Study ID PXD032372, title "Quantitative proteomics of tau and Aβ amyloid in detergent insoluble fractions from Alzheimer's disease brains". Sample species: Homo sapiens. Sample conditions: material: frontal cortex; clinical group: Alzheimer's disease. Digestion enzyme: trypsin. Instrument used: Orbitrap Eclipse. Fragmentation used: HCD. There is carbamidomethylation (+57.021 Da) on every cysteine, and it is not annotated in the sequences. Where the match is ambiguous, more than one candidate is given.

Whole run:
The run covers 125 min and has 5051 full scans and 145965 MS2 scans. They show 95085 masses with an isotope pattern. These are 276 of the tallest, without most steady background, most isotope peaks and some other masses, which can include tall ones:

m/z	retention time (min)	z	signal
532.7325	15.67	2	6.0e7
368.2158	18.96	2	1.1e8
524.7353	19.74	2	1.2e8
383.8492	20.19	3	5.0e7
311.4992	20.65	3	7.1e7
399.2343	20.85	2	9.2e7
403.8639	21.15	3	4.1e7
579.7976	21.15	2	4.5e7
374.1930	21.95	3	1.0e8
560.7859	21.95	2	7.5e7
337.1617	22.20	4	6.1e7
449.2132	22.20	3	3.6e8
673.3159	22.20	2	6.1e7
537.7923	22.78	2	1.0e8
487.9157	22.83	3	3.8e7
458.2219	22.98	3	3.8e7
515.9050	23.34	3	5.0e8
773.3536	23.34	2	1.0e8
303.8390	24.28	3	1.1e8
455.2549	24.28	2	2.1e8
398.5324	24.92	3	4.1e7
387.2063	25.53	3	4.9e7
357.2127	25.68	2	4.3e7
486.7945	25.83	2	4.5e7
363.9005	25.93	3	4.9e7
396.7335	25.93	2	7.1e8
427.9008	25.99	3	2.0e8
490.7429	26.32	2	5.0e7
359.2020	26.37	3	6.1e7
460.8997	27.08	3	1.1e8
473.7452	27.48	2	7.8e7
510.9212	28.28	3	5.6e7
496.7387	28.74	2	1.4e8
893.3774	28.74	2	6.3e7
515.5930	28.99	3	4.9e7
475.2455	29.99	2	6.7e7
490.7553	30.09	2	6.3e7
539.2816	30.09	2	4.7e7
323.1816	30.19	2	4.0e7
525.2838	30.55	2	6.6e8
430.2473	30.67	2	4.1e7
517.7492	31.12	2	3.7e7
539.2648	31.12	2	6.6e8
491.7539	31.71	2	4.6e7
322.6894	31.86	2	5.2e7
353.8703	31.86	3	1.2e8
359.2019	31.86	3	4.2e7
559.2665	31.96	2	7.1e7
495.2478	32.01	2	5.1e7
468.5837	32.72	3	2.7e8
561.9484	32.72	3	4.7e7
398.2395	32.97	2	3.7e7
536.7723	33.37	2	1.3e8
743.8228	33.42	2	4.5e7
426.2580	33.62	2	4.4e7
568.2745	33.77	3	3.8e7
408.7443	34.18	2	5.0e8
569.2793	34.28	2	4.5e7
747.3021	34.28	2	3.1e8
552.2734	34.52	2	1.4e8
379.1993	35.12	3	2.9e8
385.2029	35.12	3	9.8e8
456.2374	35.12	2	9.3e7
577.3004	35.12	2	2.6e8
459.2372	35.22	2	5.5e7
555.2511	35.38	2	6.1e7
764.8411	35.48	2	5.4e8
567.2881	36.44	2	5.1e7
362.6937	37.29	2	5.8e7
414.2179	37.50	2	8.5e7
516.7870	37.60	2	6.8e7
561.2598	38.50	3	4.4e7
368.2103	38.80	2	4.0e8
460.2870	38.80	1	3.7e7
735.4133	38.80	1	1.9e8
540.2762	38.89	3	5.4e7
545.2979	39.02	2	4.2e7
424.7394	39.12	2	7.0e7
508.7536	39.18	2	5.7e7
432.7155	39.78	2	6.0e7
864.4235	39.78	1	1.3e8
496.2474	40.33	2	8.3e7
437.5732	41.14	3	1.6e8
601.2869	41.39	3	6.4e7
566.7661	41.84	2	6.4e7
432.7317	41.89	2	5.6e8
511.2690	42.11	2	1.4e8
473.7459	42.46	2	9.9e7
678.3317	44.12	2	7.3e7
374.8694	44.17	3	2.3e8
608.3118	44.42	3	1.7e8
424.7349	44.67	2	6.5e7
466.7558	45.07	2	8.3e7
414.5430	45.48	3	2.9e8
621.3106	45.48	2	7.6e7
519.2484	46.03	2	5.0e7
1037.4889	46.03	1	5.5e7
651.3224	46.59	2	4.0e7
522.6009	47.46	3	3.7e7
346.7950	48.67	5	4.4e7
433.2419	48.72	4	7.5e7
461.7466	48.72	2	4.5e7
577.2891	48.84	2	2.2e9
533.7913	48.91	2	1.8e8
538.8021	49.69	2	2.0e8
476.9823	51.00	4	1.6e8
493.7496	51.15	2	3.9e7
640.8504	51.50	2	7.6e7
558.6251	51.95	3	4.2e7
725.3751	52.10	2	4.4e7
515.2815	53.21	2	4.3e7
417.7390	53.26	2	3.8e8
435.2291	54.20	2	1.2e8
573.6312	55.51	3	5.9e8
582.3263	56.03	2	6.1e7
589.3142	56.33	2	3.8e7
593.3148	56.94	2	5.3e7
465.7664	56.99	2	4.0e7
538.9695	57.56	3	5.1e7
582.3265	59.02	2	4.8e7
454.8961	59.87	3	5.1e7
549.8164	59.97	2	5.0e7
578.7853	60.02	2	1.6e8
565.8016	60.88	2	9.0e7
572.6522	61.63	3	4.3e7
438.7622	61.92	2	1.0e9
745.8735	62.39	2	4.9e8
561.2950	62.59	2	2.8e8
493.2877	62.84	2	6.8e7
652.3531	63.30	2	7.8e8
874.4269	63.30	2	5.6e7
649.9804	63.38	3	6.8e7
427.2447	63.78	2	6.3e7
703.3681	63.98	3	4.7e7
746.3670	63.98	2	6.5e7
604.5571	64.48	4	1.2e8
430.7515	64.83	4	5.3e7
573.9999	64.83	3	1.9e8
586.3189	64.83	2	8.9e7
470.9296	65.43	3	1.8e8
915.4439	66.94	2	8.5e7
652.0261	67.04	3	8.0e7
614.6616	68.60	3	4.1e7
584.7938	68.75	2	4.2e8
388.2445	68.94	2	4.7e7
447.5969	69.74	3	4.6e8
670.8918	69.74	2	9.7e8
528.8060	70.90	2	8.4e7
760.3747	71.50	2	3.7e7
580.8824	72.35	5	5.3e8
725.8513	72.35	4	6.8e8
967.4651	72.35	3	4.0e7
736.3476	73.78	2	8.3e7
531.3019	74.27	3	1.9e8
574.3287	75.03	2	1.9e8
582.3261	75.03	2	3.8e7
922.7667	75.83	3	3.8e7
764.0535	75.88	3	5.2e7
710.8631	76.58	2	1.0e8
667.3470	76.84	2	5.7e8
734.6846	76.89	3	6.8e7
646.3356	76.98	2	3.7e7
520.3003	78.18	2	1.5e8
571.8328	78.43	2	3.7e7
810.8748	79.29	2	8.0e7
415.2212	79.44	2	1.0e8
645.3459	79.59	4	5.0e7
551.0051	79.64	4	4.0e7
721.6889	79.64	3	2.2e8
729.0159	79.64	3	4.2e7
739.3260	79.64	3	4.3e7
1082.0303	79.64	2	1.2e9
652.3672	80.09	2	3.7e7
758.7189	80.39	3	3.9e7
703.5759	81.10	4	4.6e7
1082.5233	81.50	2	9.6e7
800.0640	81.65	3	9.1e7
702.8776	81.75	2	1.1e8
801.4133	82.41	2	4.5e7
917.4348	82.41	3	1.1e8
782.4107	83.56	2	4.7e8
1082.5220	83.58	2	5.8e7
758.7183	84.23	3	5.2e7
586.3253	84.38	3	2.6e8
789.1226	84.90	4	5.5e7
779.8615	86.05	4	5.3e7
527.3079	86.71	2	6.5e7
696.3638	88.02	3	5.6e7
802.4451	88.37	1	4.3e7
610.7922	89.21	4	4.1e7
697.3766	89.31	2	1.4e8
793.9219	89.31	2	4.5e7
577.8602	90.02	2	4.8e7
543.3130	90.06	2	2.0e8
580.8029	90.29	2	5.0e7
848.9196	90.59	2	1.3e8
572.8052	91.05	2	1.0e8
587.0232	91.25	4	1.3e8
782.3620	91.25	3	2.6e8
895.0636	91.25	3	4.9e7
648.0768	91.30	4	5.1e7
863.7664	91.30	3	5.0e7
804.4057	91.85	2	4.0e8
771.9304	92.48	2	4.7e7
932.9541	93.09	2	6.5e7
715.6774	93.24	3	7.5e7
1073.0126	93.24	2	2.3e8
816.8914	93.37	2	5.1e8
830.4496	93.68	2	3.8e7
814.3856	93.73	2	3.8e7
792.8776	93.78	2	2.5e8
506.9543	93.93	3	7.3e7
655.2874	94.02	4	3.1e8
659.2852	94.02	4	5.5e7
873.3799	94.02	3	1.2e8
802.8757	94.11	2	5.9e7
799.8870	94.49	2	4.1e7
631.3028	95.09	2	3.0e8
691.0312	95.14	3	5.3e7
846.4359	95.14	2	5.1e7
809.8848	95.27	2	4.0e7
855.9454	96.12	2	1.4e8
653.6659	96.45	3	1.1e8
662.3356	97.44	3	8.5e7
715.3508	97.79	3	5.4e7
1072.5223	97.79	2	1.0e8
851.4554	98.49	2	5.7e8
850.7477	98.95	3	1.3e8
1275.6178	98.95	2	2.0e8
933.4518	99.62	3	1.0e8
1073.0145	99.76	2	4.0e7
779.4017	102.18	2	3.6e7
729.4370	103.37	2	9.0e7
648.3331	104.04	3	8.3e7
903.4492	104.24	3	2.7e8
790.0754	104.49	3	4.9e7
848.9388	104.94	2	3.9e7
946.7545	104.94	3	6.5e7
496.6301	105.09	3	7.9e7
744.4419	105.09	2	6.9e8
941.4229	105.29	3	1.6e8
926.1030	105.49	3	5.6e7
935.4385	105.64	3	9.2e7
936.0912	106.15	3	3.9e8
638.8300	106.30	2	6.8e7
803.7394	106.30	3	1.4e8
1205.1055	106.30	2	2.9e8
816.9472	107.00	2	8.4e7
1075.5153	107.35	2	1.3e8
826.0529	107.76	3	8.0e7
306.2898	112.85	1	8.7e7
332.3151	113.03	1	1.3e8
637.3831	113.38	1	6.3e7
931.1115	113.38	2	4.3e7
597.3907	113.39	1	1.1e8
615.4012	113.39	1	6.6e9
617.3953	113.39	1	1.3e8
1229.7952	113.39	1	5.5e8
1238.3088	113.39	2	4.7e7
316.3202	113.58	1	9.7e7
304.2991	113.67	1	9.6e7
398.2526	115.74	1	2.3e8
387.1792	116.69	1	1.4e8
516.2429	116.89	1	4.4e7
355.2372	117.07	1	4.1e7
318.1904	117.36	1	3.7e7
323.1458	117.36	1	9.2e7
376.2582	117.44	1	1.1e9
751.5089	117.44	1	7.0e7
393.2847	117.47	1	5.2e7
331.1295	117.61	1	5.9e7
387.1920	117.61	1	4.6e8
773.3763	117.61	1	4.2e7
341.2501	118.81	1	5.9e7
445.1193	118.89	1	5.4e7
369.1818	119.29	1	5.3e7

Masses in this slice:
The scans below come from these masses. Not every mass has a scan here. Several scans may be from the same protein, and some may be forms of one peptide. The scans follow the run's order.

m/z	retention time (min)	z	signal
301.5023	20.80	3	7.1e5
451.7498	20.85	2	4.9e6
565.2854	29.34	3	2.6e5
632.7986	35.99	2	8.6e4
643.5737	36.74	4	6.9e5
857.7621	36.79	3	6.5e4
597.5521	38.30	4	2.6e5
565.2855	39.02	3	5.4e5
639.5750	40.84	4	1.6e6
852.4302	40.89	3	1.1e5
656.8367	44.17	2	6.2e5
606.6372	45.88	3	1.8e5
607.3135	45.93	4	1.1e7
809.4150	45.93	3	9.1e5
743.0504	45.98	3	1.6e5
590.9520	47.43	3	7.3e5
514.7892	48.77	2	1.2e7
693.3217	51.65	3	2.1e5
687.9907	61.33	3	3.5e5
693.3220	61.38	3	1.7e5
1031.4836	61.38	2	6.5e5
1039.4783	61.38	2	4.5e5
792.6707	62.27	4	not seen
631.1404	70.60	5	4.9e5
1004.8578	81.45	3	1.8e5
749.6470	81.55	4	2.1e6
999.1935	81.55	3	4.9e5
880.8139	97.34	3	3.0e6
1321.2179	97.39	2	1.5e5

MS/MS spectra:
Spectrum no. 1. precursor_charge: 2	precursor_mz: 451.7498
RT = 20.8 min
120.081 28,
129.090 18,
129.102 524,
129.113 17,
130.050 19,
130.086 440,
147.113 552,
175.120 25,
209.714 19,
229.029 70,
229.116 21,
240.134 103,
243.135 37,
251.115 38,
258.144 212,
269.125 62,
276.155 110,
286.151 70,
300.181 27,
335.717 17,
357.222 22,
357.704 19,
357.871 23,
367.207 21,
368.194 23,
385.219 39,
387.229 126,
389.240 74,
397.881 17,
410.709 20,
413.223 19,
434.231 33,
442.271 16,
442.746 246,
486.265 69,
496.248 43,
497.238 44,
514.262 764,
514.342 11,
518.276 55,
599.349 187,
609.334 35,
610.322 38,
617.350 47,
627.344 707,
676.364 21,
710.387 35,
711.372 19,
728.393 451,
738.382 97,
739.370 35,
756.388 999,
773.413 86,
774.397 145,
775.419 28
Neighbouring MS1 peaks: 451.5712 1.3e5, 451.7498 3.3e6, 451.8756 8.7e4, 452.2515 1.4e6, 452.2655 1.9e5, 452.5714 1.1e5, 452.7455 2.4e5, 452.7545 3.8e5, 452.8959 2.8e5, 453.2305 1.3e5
Best candidate: ERVELEK (0.99)
Explained peaks:
ion	m/z
y1	147.113
y2	276.155
y3	389.240
y5	617.350
y6++	387.229
b2	286.151
b3	385.219
b4	514.262
b5	627.344
b6	756.388
y1-H2O	129.102
y1-NH3	130.086
y2-H2O	258.144
b2-NH3	269.125
b3-H2O	367.207
b3-NH3	368.194
b4-H2O	496.248
b4-NH3	497.238
b5-H2O	609.334
b5-NH3	610.322
b6-H2O	738.382
a3	357.222
a4	486.265
a5	599.349
a6	728.393
prec-H2O++	442.746
int. VE	229.116
int. EL	243.135
immonium R	129.113

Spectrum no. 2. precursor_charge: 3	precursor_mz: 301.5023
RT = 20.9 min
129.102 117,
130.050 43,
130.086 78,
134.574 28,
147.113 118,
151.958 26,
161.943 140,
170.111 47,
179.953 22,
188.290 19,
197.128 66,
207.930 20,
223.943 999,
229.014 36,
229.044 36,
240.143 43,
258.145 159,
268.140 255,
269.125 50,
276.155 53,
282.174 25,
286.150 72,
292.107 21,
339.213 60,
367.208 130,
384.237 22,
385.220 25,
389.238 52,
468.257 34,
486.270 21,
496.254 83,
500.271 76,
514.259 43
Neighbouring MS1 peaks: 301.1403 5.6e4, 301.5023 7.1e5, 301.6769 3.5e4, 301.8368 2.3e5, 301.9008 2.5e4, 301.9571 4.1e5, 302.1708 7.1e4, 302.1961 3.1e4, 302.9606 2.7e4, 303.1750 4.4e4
Same neutral mass as scan 1, in a different charge state and at about the same time. The peaks in common include that scan's b2, b3, b4, y1, y2 and y3.
Best candidate: ERVELEK (0.99)
Explained peaks:
ion	m/z
y1	147.113
y2	276.155
y3	389.238
b2	286.150
b3	385.220
b4	514.259
y1-H2O	129.102
y1-NH3	130.086
y2-H2O	258.145
y4-H2O	500.271
b2-H2O	268.140
b2-NH3	269.125
b2-H2O++	134.574
b3-H2O	367.208
b4-H2O	496.254
a4	486.270

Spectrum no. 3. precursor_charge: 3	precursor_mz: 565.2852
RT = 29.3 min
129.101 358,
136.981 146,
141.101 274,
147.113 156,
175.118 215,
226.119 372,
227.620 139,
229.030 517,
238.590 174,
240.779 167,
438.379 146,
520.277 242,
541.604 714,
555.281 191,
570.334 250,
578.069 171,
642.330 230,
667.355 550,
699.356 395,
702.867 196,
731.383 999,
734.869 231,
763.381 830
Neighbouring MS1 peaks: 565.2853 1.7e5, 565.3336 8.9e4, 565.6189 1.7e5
Best candidate: APGAGGPSRPEM[+15.9949]PVGAAR (0.90)
Explained peaks:
ion	m/z
y1	175.118
y6	570.334
y12++	642.330
y14++	699.356
y15++	734.869
y16++	763.381
y17+++	541.604
b3	226.119
y14-CH4SO++	667.355
y15-CH4SO++	702.867
y16-CH4SO++	731.383
a2	141.101

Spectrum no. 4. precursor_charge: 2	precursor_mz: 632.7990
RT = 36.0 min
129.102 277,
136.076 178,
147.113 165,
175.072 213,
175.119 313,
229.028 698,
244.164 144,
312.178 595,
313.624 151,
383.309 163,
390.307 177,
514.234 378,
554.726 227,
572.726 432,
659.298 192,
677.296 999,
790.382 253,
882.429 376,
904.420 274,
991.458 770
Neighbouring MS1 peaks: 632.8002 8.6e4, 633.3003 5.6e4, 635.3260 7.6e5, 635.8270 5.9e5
Best candidate: SSVSNIYSDHR (0.99)
Explained peaks:
ion	m/z
y1	175.119
y2	312.178
y4	514.234
y5	677.296
y6	790.382
y7	904.420
y8	991.458
b2	175.072
y5-H2O	659.298
immonium Y	136.076

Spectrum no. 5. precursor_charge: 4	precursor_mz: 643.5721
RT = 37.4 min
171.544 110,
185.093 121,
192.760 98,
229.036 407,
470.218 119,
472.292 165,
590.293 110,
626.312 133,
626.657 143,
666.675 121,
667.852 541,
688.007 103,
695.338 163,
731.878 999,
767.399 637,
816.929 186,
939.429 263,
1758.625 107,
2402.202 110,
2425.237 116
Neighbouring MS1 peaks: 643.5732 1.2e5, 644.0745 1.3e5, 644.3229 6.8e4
Best candidate: SPGAPTPSPM[+15.9949]VAQGTQTPHRPSTPR (0.90)
Explained peaks:
ion	m/z
y12++	667.852
y13++	731.878
y14++	767.399
y15++	816.929
y17+++	626.312
b2	185.093
b8	695.338
b10	939.429
b7-H2O	590.293

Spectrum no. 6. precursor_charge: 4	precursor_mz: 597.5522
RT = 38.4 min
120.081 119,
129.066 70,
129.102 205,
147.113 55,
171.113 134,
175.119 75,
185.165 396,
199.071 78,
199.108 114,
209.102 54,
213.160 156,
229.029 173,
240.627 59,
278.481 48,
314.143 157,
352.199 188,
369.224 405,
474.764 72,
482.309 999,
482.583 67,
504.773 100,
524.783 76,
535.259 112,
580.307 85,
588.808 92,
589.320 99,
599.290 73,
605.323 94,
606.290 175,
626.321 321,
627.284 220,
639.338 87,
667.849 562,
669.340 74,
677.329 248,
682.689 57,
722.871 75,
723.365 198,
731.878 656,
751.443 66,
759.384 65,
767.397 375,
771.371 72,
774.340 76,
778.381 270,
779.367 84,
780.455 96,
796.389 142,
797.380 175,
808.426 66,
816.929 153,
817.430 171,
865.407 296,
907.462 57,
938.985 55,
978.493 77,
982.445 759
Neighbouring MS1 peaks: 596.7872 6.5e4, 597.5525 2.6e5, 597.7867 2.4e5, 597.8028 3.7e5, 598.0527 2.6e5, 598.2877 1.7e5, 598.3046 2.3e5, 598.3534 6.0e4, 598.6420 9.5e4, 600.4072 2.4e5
Against scan 5, the neutral mass is about 184.08 Da lighter. Recurring here: that scan's y12++, y13++, y14++, y15++ and y17+++.
Best candidate: GAPTPSPM[+15.9949]VAQGTQTPHRPSTPR (0.75); GAPTPSP[+15.9949]MVAQGTQTPHRPSTPR (0.10)
The site of the modification is ambiguous.
Explained peaks for the first candidate:
ion	m/z
y1	175.119
y9++	524.783
y10++	588.808
y11++	639.338
y12++	667.849
y13++	731.878
y14++	767.397
y15++	816.929
y17+++	626.321
b2	129.066
y10-NH3++	580.307
y13-H2O++	722.871
y13-NH3++	723.365
int. PTPSPM[+15.9949]	627.284
y15++ isotope	817.430

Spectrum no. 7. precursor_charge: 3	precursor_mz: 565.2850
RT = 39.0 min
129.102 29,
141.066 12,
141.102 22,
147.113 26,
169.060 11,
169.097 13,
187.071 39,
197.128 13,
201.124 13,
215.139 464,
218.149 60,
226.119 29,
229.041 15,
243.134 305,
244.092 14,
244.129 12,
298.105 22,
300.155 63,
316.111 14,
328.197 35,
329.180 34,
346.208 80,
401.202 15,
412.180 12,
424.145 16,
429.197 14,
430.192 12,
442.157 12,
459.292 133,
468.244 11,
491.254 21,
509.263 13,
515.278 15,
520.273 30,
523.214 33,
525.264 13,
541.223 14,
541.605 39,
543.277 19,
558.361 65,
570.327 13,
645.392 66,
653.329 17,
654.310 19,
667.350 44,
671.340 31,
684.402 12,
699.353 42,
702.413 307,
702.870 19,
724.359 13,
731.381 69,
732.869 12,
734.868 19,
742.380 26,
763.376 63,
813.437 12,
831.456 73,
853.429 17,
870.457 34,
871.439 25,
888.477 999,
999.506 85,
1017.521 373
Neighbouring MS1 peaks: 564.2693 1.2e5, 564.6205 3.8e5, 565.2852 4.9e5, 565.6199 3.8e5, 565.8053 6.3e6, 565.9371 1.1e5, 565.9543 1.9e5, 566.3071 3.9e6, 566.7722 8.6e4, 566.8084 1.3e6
Same precursor as scan 3, but 10 min later. The peaks in common include that scan's b3, y6, y14++, y15++, y16++ and y17+++.
Best candidate: APGAGGPSRPEM[+15.9949]PVGAAR (0.60)
Explained peaks:
ion	m/z
y6	570.327
y14++	699.353
y15++	734.868
y16++	763.376
y17+++	541.605
b2	169.097
b3	226.119
y14-CH4SO++	667.350
y15-CH4SO++	702.870
y16-CH4SO++	731.381
a2	141.102
Likely also present: IEGEGSVLQAK, charge 2, m/z 565.81; its peaks: y1 147.113, y2 218.149, b2 243.134, b3 300.155, y3 346.208, b4 429.197, y4 459.292, y5 558.361, y6 645.392, y7 702.413, y8 831.456, y9 888.477, y10 1017.521

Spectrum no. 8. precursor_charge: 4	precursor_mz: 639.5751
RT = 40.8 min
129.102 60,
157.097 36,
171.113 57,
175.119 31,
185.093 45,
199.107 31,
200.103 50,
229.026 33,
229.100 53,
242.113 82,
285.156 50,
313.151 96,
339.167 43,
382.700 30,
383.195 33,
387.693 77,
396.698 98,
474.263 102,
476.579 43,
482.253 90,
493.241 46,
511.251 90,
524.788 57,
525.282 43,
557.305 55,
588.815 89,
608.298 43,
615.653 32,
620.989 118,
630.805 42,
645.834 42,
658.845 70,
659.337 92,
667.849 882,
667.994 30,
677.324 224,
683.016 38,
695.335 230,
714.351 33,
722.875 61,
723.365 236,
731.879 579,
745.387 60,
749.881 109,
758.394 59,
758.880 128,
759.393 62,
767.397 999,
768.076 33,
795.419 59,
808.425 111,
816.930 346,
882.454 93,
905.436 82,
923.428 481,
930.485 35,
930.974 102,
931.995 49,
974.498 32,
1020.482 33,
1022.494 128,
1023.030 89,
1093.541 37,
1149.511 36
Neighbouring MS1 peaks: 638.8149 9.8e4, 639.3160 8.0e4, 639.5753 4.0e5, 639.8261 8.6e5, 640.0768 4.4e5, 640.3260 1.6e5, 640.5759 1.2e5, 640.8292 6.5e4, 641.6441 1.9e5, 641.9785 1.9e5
Against scan 5, the neutral mass is about 15.99 Da lighter. Recurring here: scan 5's b2, b8, y12++, y13++, y14++ and y15++. Shifted by that mass, divided by the ion's charge: that scan's b10 to 923.428, y17+++ to 620.989.
Best candidate: SPGAPTPSPMVAQGTQTPHRPSTPR (0.98)
Explained peaks:
ion	m/z
y1	175.119
y5	557.305
y8++	474.263
y9++	524.788
y10++	588.815
y12++	667.849
y13++	731.879
y14++	767.397
y15++	816.930
y16++	882.454
y17++	930.974
y17+++	620.989
y18++	974.498
y19++	1023.030
b2	185.093
b3	242.113
b4	313.151
b6	511.251
b7	608.298
b8	695.335
b10	923.428
b11	1022.494
b12	1093.541
y8-NH3	930.485
y12-H2O++	658.845
y12-NH3++	659.337
y13-H2O++	722.875
y13-NH3++	723.365
y14-H2O++	758.394
y14-NH3++	758.880
y15-NH3++	808.425
b6-H2O	493.241
b8-H2O	677.324
a2	157.097
a4	285.156
int. VA	171.113
int. PT	199.107
int. AQ	200.103
int. PM	229.100
int. PTPS	383.195

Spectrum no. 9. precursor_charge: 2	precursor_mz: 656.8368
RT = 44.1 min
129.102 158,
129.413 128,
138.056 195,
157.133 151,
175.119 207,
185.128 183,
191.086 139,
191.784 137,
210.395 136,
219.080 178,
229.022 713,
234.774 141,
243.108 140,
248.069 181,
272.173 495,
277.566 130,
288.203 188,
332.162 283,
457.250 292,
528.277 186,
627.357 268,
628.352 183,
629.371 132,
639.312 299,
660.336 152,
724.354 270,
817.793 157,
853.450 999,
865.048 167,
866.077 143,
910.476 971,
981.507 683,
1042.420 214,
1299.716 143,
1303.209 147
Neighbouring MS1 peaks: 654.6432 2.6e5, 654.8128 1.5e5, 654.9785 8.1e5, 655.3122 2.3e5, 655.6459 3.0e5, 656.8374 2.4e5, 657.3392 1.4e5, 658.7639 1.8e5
Best candidate: IAM[+15.9949]AGPEGLGQPR (0.99)
Explained peaks:
ion	m/z
y1	175.119
y2	272.173
y4	457.250
y6	627.357
y8	853.450
y9	910.476
y10	981.507
b2	185.128
b3	332.162
a2	157.133
int. AM[+15.9949]-CO	191.086
int. AM[+15.9949]	219.080

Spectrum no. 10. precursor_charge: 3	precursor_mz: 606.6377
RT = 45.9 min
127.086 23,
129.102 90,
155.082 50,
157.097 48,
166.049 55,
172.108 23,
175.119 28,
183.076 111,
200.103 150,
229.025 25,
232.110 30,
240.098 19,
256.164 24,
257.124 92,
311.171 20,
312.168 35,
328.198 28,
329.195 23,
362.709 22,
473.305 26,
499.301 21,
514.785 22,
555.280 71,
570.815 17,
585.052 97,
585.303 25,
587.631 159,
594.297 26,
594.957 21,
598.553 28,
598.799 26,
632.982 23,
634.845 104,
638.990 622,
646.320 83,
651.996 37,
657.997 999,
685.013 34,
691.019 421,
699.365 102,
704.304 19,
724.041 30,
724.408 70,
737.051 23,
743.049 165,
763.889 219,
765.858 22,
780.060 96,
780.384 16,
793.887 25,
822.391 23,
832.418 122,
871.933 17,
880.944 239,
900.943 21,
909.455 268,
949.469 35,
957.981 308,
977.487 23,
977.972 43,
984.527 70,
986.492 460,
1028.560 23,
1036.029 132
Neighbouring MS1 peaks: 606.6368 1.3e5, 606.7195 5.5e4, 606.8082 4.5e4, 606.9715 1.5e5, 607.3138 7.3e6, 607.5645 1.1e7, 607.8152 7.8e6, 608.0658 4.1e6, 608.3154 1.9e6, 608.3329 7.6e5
Best candidate: GPHEEQRPYPQGLPGR (0.99)
Explained peaks:
ion	m/z
y1	175.119
y3	329.195
y5	499.301
y7	724.408
y7++	362.709
y9	984.527
y10++	570.815
y11++	634.845
y12++	699.365
y13++	763.889
y14++	832.418
y14+++	555.280
y15++	880.944
y15+++	587.631
b2	155.082
b14++	793.887
b15++	822.391
y3-NH3	312.168
y15-H2O++	871.933
a2	127.086
prec++	909.455

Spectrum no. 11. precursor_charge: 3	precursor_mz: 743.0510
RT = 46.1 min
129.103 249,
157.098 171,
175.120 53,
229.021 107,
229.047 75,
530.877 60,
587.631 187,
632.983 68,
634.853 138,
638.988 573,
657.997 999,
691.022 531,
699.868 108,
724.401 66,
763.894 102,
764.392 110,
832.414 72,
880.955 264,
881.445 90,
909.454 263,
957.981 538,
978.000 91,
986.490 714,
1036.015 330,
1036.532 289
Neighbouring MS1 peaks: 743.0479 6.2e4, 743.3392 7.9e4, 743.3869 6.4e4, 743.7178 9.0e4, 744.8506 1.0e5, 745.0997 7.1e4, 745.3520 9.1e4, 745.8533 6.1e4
Compared with scan 10, this peptide measures about 409.24 Da heavier. The peaks in common include that scan's y1, y7, y11++, y13++, y14++ and y15++.
Best candidate: GVVGPGPHEEQRPYPQGLPGR (0.99)
Explained peaks:
ion	m/z
y1	175.120
y7	724.401
y11++	634.853
y13++	763.894
y14++	832.414
y15++	880.955
y16++	909.454
y17++	957.981
y18++	986.490
y18+++	657.997
y19++	1036.015
y19+++	691.022
b2	157.098
a2	129.103
y13++ isotope	764.392

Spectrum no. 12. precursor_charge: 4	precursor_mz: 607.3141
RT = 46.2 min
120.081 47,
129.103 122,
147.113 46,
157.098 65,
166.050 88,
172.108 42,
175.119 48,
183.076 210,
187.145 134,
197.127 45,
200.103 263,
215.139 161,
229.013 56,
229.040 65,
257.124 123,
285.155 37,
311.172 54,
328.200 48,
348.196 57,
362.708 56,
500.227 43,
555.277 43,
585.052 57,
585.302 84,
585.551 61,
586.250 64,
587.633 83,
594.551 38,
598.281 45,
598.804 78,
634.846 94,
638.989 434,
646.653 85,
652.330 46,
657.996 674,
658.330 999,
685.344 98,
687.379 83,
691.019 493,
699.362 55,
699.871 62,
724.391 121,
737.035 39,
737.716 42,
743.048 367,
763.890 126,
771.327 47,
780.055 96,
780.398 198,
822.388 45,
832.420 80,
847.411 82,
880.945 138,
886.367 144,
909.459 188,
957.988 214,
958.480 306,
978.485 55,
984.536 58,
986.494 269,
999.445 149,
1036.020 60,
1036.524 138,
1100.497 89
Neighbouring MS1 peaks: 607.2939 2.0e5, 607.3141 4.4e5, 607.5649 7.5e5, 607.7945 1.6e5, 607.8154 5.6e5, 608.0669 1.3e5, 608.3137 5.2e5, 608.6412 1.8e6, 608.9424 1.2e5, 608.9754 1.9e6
Relative to scan 11, the neutral mass is about 199.10 Da heavier. Shared peaks include that scan's y14++, y15++, y16++, y17++, y18++, y18+++, y19++ and y19+++.
Best candidate: AQGVVGPGPHEEQRPYPQGLPGR (0.99)
Explained peaks:
ion	m/z
y1	175.119
y7++	362.708
y9	984.536
y11++	634.846
y12++	699.362
y13++	763.890
y14++	832.420
y14+++	555.277
y15++	880.945
y15+++	587.633
y16++	909.459
y17++	957.988
y17+++	638.989
y18++	986.494
y18+++	657.996
y19++	1036.020
y19+++	691.019
y21+++	743.048
b2	200.103
b3	257.124
b2-NH3	183.076
a2	172.108
int. GV-CO	129.103
int. GV	157.098
int. QGV	285.155
int. VGPG	311.172
y18+++ isotope	658.330
y19++ isotope	1036.524

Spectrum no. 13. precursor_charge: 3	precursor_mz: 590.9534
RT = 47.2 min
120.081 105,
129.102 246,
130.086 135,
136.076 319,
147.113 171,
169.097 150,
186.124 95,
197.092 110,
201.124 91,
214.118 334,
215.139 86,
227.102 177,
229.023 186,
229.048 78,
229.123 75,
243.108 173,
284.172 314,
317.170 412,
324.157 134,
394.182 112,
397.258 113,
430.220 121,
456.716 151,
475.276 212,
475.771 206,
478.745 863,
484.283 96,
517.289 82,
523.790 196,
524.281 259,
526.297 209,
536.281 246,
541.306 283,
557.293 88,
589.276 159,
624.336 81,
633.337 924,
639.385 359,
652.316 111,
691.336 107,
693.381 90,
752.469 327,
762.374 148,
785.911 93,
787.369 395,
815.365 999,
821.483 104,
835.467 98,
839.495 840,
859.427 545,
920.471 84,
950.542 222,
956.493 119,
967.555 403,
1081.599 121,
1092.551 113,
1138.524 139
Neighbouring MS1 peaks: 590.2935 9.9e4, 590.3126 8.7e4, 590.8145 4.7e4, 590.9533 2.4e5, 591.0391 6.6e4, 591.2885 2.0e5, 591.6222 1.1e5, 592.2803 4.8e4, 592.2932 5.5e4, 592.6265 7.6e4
Best candidate: YGPRDPEPPEPPTYR (0.90)
Explained peaks:
ion	m/z
y4	536.281
y5	633.337
y5++	317.170
y6	762.374
y7	859.427
y7++	430.220
y8	956.493
y8++	478.745
b5	589.276
b7	815.365
b8++	456.716
b10	1138.524
a7	787.369
int. PEP	324.157
immonium Y	136.076

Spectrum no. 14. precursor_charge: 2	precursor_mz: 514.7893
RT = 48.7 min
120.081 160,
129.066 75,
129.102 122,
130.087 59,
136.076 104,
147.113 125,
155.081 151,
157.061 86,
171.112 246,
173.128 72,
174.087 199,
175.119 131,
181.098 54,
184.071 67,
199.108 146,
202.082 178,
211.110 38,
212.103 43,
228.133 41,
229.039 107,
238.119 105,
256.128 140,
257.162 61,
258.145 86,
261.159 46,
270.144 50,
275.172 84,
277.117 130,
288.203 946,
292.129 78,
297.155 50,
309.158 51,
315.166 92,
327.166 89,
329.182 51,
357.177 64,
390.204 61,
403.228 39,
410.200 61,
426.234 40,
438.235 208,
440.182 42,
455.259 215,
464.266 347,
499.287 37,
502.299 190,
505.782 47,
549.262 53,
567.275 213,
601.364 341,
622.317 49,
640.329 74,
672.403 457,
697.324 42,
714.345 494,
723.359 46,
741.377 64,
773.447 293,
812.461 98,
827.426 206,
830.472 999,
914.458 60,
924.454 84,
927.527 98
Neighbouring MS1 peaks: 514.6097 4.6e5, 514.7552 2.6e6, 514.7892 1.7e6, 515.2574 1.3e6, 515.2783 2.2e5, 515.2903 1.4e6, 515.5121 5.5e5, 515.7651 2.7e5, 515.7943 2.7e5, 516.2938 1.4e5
Best candidate: TPGTAVVDLR (0.99)
Explained peaks:
ion	m/z
y1	175.119
y2	288.203
y3	403.228
y4	502.299
y5	601.364
y6	672.403
y7	773.447
y8	830.472
y9	927.527
y9++	464.266
b2	199.108
b3	256.128
b4	357.177
b8	741.377
y8-H2O	812.461
y9-H2O++	455.259
b2-H2O	181.098
b3-H2O	238.119
b5-H2O	410.200
b8-H2O	723.359
a2	171.112
a3	228.133
a4	329.182
prec-H2O++	505.782
int. PG	155.081
int. PGTA	327.166
int. PGTAV	426.234
Likely also present: NSLFEYQK, charge 2, m/z 514.76; its peaks: y1 147.113, b2 202.082, y2 275.172, b3 315.166, y3 438.235, y4 567.275, y5 714.345, y6 827.426, y7 914.458

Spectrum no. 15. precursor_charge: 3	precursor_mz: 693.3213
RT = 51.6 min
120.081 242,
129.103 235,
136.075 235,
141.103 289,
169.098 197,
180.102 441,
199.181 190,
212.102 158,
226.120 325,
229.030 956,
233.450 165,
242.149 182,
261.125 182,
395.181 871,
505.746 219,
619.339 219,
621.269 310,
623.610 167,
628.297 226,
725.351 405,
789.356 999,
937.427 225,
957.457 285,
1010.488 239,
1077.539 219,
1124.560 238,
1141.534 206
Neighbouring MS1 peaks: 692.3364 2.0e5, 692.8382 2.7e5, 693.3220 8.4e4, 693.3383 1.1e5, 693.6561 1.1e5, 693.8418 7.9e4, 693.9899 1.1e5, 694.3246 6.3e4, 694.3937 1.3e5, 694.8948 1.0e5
Best candidate: ATAEFSTQTPSPAPASDM[+15.9949]PR (0.60)
Explained peaks:
ion	m/z
y5	621.269
y7	789.356
y7++	395.181
y9	957.457
y11	1141.534
b9	937.427
y11-CH4SO	1077.539
b3-H2O	226.120
int. PA-CO	141.103
int. PA	169.098
immonium F	120.081

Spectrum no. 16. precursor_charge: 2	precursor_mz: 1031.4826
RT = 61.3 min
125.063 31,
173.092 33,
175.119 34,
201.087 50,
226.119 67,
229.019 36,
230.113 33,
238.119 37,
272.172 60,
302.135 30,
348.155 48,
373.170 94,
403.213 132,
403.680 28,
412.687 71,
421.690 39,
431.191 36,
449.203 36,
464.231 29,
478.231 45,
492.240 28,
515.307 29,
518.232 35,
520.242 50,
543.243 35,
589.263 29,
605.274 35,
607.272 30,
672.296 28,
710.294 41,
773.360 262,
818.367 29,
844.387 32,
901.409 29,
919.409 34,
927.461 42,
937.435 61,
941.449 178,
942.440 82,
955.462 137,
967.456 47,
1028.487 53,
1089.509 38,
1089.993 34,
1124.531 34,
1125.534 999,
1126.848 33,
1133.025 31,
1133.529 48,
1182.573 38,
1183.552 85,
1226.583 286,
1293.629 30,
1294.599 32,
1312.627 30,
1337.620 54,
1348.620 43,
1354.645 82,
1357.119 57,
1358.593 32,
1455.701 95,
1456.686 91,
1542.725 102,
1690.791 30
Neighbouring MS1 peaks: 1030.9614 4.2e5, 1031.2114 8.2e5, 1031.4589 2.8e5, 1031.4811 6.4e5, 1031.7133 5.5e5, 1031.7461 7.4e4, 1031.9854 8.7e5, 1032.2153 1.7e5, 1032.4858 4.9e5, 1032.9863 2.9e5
Best candidate: ATAEFSTQTPSPAPASDMPR (0.99)
Explained peaks:
ion	m/z
y1	175.119
y2	272.172
y3	403.213
y4	518.232
y5	605.274
y7	773.360
y8	844.387
y9	941.449
y10	1028.487
y11	1125.534
y12	1226.583
y13	1354.645
y14	1455.701
y15	1542.725
b2	173.092
b4	373.170
b5	520.242
b6	607.272
b9	937.435
y13-NH3	1337.620
y17-NH3++	901.409
b3-H2O	226.119
b6-H2O	589.263
b8-H2O	818.367
b9-H2O	919.409
int. AE	201.087
int. TQ	230.113
int. TAE	302.135
int. AEF	348.155
int. TAEF	449.203

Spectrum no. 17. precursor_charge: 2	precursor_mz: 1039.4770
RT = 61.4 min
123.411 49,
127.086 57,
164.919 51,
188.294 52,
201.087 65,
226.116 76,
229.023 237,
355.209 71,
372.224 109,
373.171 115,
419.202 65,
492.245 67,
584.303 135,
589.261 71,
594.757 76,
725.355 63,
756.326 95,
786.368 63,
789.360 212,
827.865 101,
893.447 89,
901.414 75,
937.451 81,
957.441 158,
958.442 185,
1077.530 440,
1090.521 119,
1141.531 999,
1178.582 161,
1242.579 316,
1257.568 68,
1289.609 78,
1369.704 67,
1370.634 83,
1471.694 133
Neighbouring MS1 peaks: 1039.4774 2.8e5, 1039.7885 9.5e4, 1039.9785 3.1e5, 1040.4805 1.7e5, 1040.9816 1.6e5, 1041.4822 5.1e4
Against scan 16, the neutral mass is about 15.99 Da heavier. Shared peaks include that scan's b4. Moved by the same mass: that scan's y3 to 419.202, y7 to 789.360, y9 to 957.441, y11 to 1141.531, y12 to 1242.579.
Best candidate: ATAEFSTQTPSPAPASDM[+15.9949]PR (0.90)
Explained peaks:
ion	m/z
y3	419.202
y7	789.360
y9	957.441
y11	1141.531
y12	1242.579
y13	1370.634
y14	1471.694
b4	373.171
b13	1289.609
y3-CH4SO	355.209
y7-CH4SO	725.355
y9-CH4SO	893.447
y11-CH4SO	1077.530
y12-CH4SO	1178.582
b3-H2O	226.116
b6-H2O	589.261
int. AE	201.087
y9 isotope	958.442

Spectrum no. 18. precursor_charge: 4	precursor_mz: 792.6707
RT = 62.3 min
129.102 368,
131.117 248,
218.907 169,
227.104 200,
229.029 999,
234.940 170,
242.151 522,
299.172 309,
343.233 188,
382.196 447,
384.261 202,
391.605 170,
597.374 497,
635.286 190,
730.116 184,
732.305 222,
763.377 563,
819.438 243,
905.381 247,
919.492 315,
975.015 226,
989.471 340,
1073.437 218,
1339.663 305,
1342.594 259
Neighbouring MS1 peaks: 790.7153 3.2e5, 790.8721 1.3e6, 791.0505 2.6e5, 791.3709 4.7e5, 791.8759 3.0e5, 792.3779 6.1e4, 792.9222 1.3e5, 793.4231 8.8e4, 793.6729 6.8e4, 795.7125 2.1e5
Best candidate: RDVLITQM[+15.9949]GTAQSIGLKPGPVPEPGAEPHR (0.60)
Explained peaks:
ion	m/z
y7	763.377
y7++	382.196
y9	989.471
y13	1339.663
y16++	819.438
y18++	919.492
y19-NH3++	975.015

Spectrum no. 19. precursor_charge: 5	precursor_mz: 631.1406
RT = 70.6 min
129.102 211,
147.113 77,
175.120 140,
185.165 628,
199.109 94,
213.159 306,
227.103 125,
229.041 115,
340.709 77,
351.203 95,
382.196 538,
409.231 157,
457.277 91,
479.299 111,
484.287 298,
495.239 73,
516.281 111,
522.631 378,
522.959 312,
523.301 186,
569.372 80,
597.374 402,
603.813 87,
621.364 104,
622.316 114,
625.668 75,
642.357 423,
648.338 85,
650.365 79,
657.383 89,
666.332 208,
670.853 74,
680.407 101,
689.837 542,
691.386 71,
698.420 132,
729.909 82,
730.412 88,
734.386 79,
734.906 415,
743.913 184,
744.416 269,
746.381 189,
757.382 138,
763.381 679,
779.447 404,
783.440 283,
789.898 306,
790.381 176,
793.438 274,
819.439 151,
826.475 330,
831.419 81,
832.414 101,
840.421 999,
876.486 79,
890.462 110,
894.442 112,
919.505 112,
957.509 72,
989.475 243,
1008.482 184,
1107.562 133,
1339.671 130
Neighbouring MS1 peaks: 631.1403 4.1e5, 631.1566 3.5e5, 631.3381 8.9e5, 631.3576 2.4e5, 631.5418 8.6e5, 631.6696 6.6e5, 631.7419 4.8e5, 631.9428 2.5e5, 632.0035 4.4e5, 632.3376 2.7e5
Best candidate: RDVLITQMGTAQSIGLKPGPVPEPGAEPHR (0.90)
Explained peaks:
ion	m/z
y1	175.120
y3	409.231
y6	666.332
y7	763.381
y7++	382.196
y9	989.475
y9++	495.239
y13	1339.671
y14++	734.386
y16++	819.439
y18++	919.505
b4	484.287
b5	597.374
b6	698.420
b7	826.475
b8	957.509
b6-H2O	680.407
b6-H2O++	340.709
a5	569.372
int. PGPV	351.203
Likely also present: LVTSIGDVVNHDPVVGDR, charge 3, m/z 631.33; its peaks: b2 213.159, y6 642.357, y7 757.382, y8 894.442, y9 1008.482

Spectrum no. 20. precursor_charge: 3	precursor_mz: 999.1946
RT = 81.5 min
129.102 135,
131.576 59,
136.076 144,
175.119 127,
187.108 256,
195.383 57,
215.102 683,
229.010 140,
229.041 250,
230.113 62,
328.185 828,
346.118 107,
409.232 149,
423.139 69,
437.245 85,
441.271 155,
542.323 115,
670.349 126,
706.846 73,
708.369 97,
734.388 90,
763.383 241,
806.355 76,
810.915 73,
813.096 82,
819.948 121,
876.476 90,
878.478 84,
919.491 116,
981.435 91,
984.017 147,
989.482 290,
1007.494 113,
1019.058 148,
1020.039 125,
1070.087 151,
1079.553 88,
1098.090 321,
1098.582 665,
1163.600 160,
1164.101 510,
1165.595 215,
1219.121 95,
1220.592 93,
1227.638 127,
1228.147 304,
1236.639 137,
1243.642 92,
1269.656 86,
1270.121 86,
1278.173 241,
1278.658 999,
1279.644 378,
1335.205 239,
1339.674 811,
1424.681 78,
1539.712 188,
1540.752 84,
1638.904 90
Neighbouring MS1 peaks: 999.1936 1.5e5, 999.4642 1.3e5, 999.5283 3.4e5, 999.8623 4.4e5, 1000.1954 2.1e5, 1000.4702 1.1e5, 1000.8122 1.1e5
Against scan 19, this peptide measures about 156.10 Da lighter. Shared peaks include scan 19's y1, y3, y7, y9, y13, y14++ and y18++. Shifted by that mass: scan 19's b4 to 328.185 (b3 here), b5 to 441.271 (b4 here), b6 to 542.323 (b5 here).
Best candidate: DVLITQMGTAQSIGLKPGPVPEPGAEPHR (0.99)
Explained peaks:
ion	m/z
y1	175.119
y3	409.232
y7	763.383
y9	989.482
y13	1339.674
y13++	670.349
y14++	734.388
y18++	919.491
y20++	1019.058
y22++	1098.090
y23++	1163.600
y24++	1227.638
y25++	1278.173
b2	215.102
b3	328.185
b4	441.271
b5	542.323
y16-NH3++	810.915
y24-NH3++	1219.121
y25-NH3++	1269.656
b16-H2O	1638.904
b16-H2O++	819.948
a2	187.108
int. TQ	230.113
y22++ isotope	1098.582
y24++ isotope	1228.147

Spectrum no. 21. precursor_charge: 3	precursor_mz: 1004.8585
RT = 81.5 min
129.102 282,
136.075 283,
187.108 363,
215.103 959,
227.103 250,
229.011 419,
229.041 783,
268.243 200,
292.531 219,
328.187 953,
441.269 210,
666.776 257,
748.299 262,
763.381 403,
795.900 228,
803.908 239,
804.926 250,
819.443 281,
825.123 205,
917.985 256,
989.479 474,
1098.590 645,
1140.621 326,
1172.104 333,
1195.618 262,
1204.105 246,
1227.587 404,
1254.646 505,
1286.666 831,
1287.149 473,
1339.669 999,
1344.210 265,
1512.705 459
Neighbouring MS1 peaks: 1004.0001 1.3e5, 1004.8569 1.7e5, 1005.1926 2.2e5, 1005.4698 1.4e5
Best candidate: DVLITQM[+15.9949]GTAQSIGLKPGPVPEPGAEPHR isolated at M+1 (0.65); DVLITQM[+15.9949]GTAQ[+0.9840]SIGLKPGPVPEPGAEPHR (0.25)
A deamidated peptide is hard to tell from a heavier isotope of the unmodified one.
Explained peaks for the first candidate:
ion	m/z
y7	763.381
y9	989.479
y13	1339.669
y16++	819.443
b2	215.103
b3	328.187
b4	441.269
a2	187.108

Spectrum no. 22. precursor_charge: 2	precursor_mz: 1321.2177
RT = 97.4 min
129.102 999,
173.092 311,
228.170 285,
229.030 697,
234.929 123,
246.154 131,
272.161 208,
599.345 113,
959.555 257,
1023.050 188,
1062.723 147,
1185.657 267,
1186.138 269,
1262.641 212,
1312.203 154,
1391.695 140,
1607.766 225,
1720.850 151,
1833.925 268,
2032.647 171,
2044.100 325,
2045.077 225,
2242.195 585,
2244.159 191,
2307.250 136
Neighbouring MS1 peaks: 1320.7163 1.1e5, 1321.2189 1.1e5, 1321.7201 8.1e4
Best candidate: TAVKPTPIILTDQ[+0.9840]GMDLTSLAVEAR (0.90)
Explained peaks:
ion	m/z
y2	246.154
y9	959.555
y12	1262.641
y13	1391.695
y15	1607.766
y16	1720.850
y17	1833.925
y19	2044.100
y21	2242.195
b2	173.092
b3	272.161
prec-H2O++	1312.203
int. VK	228.170

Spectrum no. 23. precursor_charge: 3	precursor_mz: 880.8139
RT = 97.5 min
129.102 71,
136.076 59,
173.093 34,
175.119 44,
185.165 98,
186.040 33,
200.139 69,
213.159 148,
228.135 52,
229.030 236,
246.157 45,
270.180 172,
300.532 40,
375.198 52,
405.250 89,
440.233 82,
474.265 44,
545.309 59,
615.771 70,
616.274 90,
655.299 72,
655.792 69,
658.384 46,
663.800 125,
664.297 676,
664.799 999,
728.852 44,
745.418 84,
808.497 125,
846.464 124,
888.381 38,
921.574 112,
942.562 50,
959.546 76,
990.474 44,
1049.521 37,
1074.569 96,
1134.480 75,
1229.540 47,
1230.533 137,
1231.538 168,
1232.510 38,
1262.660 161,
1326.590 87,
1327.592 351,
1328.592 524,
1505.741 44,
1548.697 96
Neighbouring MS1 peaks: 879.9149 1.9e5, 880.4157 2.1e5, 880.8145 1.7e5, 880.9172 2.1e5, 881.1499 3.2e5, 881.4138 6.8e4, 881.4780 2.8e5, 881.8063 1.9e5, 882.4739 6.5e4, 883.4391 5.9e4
Compared with scan 22, the neutral mass is about 1.00 Da lighter. The peaks in common include that scan's b2, y2, y9 and y12.
Best candidate: TAVKPTPIILTDQGMDLTSLAVEAR (0.99)
Explained peaks:
ion	m/z
y1	175.119
y2	246.157
y3	375.198
y4	474.265
y5	545.309
y6	658.384
y7	745.418
y8	846.464
y9	959.546
y10	1074.569
y12	1262.660
y14	1505.741
b2	173.093
b8	808.497
b9	921.574

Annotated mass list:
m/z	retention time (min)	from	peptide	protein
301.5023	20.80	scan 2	ERVELEK	BSN
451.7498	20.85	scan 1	ERVELEK	BSN
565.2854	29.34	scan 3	APGAGGPSRPEM[+15.9949]PVGAAR	BSN
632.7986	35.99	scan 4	SSVSNIYSDHR	BSN
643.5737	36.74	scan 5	SPGAPTPSPM[+15.9949]VAQGTQTPHRPSTPR	BSN
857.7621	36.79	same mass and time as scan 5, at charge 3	SPGAPTPSPM[+15.9949]VAQGTQTPHRPSTPR	BSN
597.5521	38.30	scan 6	GAPTPSPM[+15.9949]VAQGTQTPHRPSTPR (uncertain)	BSN, if the peptide is right
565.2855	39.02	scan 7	APGAGGPSRPEM[+15.9949]PVGAAR (uncertain)	BSN, if the peptide is right
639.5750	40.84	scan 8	SPGAPTPSPMVAQGTQTPHRPSTPR	BSN
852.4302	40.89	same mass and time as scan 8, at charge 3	SPGAPTPSPMVAQGTQTPHRPSTPR	BSN
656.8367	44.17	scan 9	IAM[+15.9949]AGPEGLGQPR	BSN
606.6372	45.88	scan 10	GPHEEQRPYPQGLPGR	BSN
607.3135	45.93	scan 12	AQGVVGPGPHEEQRPYPQGLPGR	BSN
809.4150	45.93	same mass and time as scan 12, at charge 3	AQGVVGPGPHEEQRPYPQGLPGR	BSN
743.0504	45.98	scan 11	GVVGPGPHEEQRPYPQGLPGR	BSN
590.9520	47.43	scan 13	YGPRDPEPPEPPTYR	BSN
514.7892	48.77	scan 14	TPGTAVVDLR	BSN
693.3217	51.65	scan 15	ATAEFSTQTPSPAPASDM[+15.9949]PR (uncertain)	BSN, if the peptide is right
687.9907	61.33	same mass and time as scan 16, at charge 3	ATAEFSTQTPSPAPASDMPR	BSN
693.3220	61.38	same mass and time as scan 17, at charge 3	ATAEFSTQTPSPAPASDM[+15.9949]PR	BSN
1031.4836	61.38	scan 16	ATAEFSTQTPSPAPASDMPR	BSN
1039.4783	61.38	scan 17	ATAEFSTQTPSPAPASDM[+15.9949]PR	BSN
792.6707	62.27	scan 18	RDVLITQM[+15.9949]GTAQSIGLKPGPVPEPGAEPHR (uncertain)	BSN, if the peptide is right
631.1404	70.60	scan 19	RDVLITQMGTAQSIGLKPGPVPEPGAEPHR	BSN
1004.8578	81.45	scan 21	DVLITQM[+15.9949]GTAQSIGLKPGPVPEPGAEPHR isolated at M+1 (uncertain)	BSN
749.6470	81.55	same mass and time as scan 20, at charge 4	DVLITQMGTAQSIGLKPGPVPEPGAEPHR	BSN
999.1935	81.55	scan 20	DVLITQMGTAQSIGLKPGPVPEPGAEPHR	BSN
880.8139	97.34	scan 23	TAVKPTPIILTDQGMDLTSLAVEAR	BSN
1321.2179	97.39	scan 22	TAVKPTPIILTDQ[+0.9840]GMDLTSLAVEAR	BSN

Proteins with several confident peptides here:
- Scans 1, 2, 3, 4, 5, 8, 9, 10, 11, 12, 13, 14, 16, 17, 19, 20, 21, 22 and 23: 14 peptides of Protein bassoon (BSN, Q9UPA5). These scans cover residues 1500-1544, 1660-1694, 1814-1843, 1942-1979, 2062-2072, 2290-2307, 2378-2384 and 2511-2523 of its 3926 residues. Scans 6, 7, 15 and 18 may belong here too.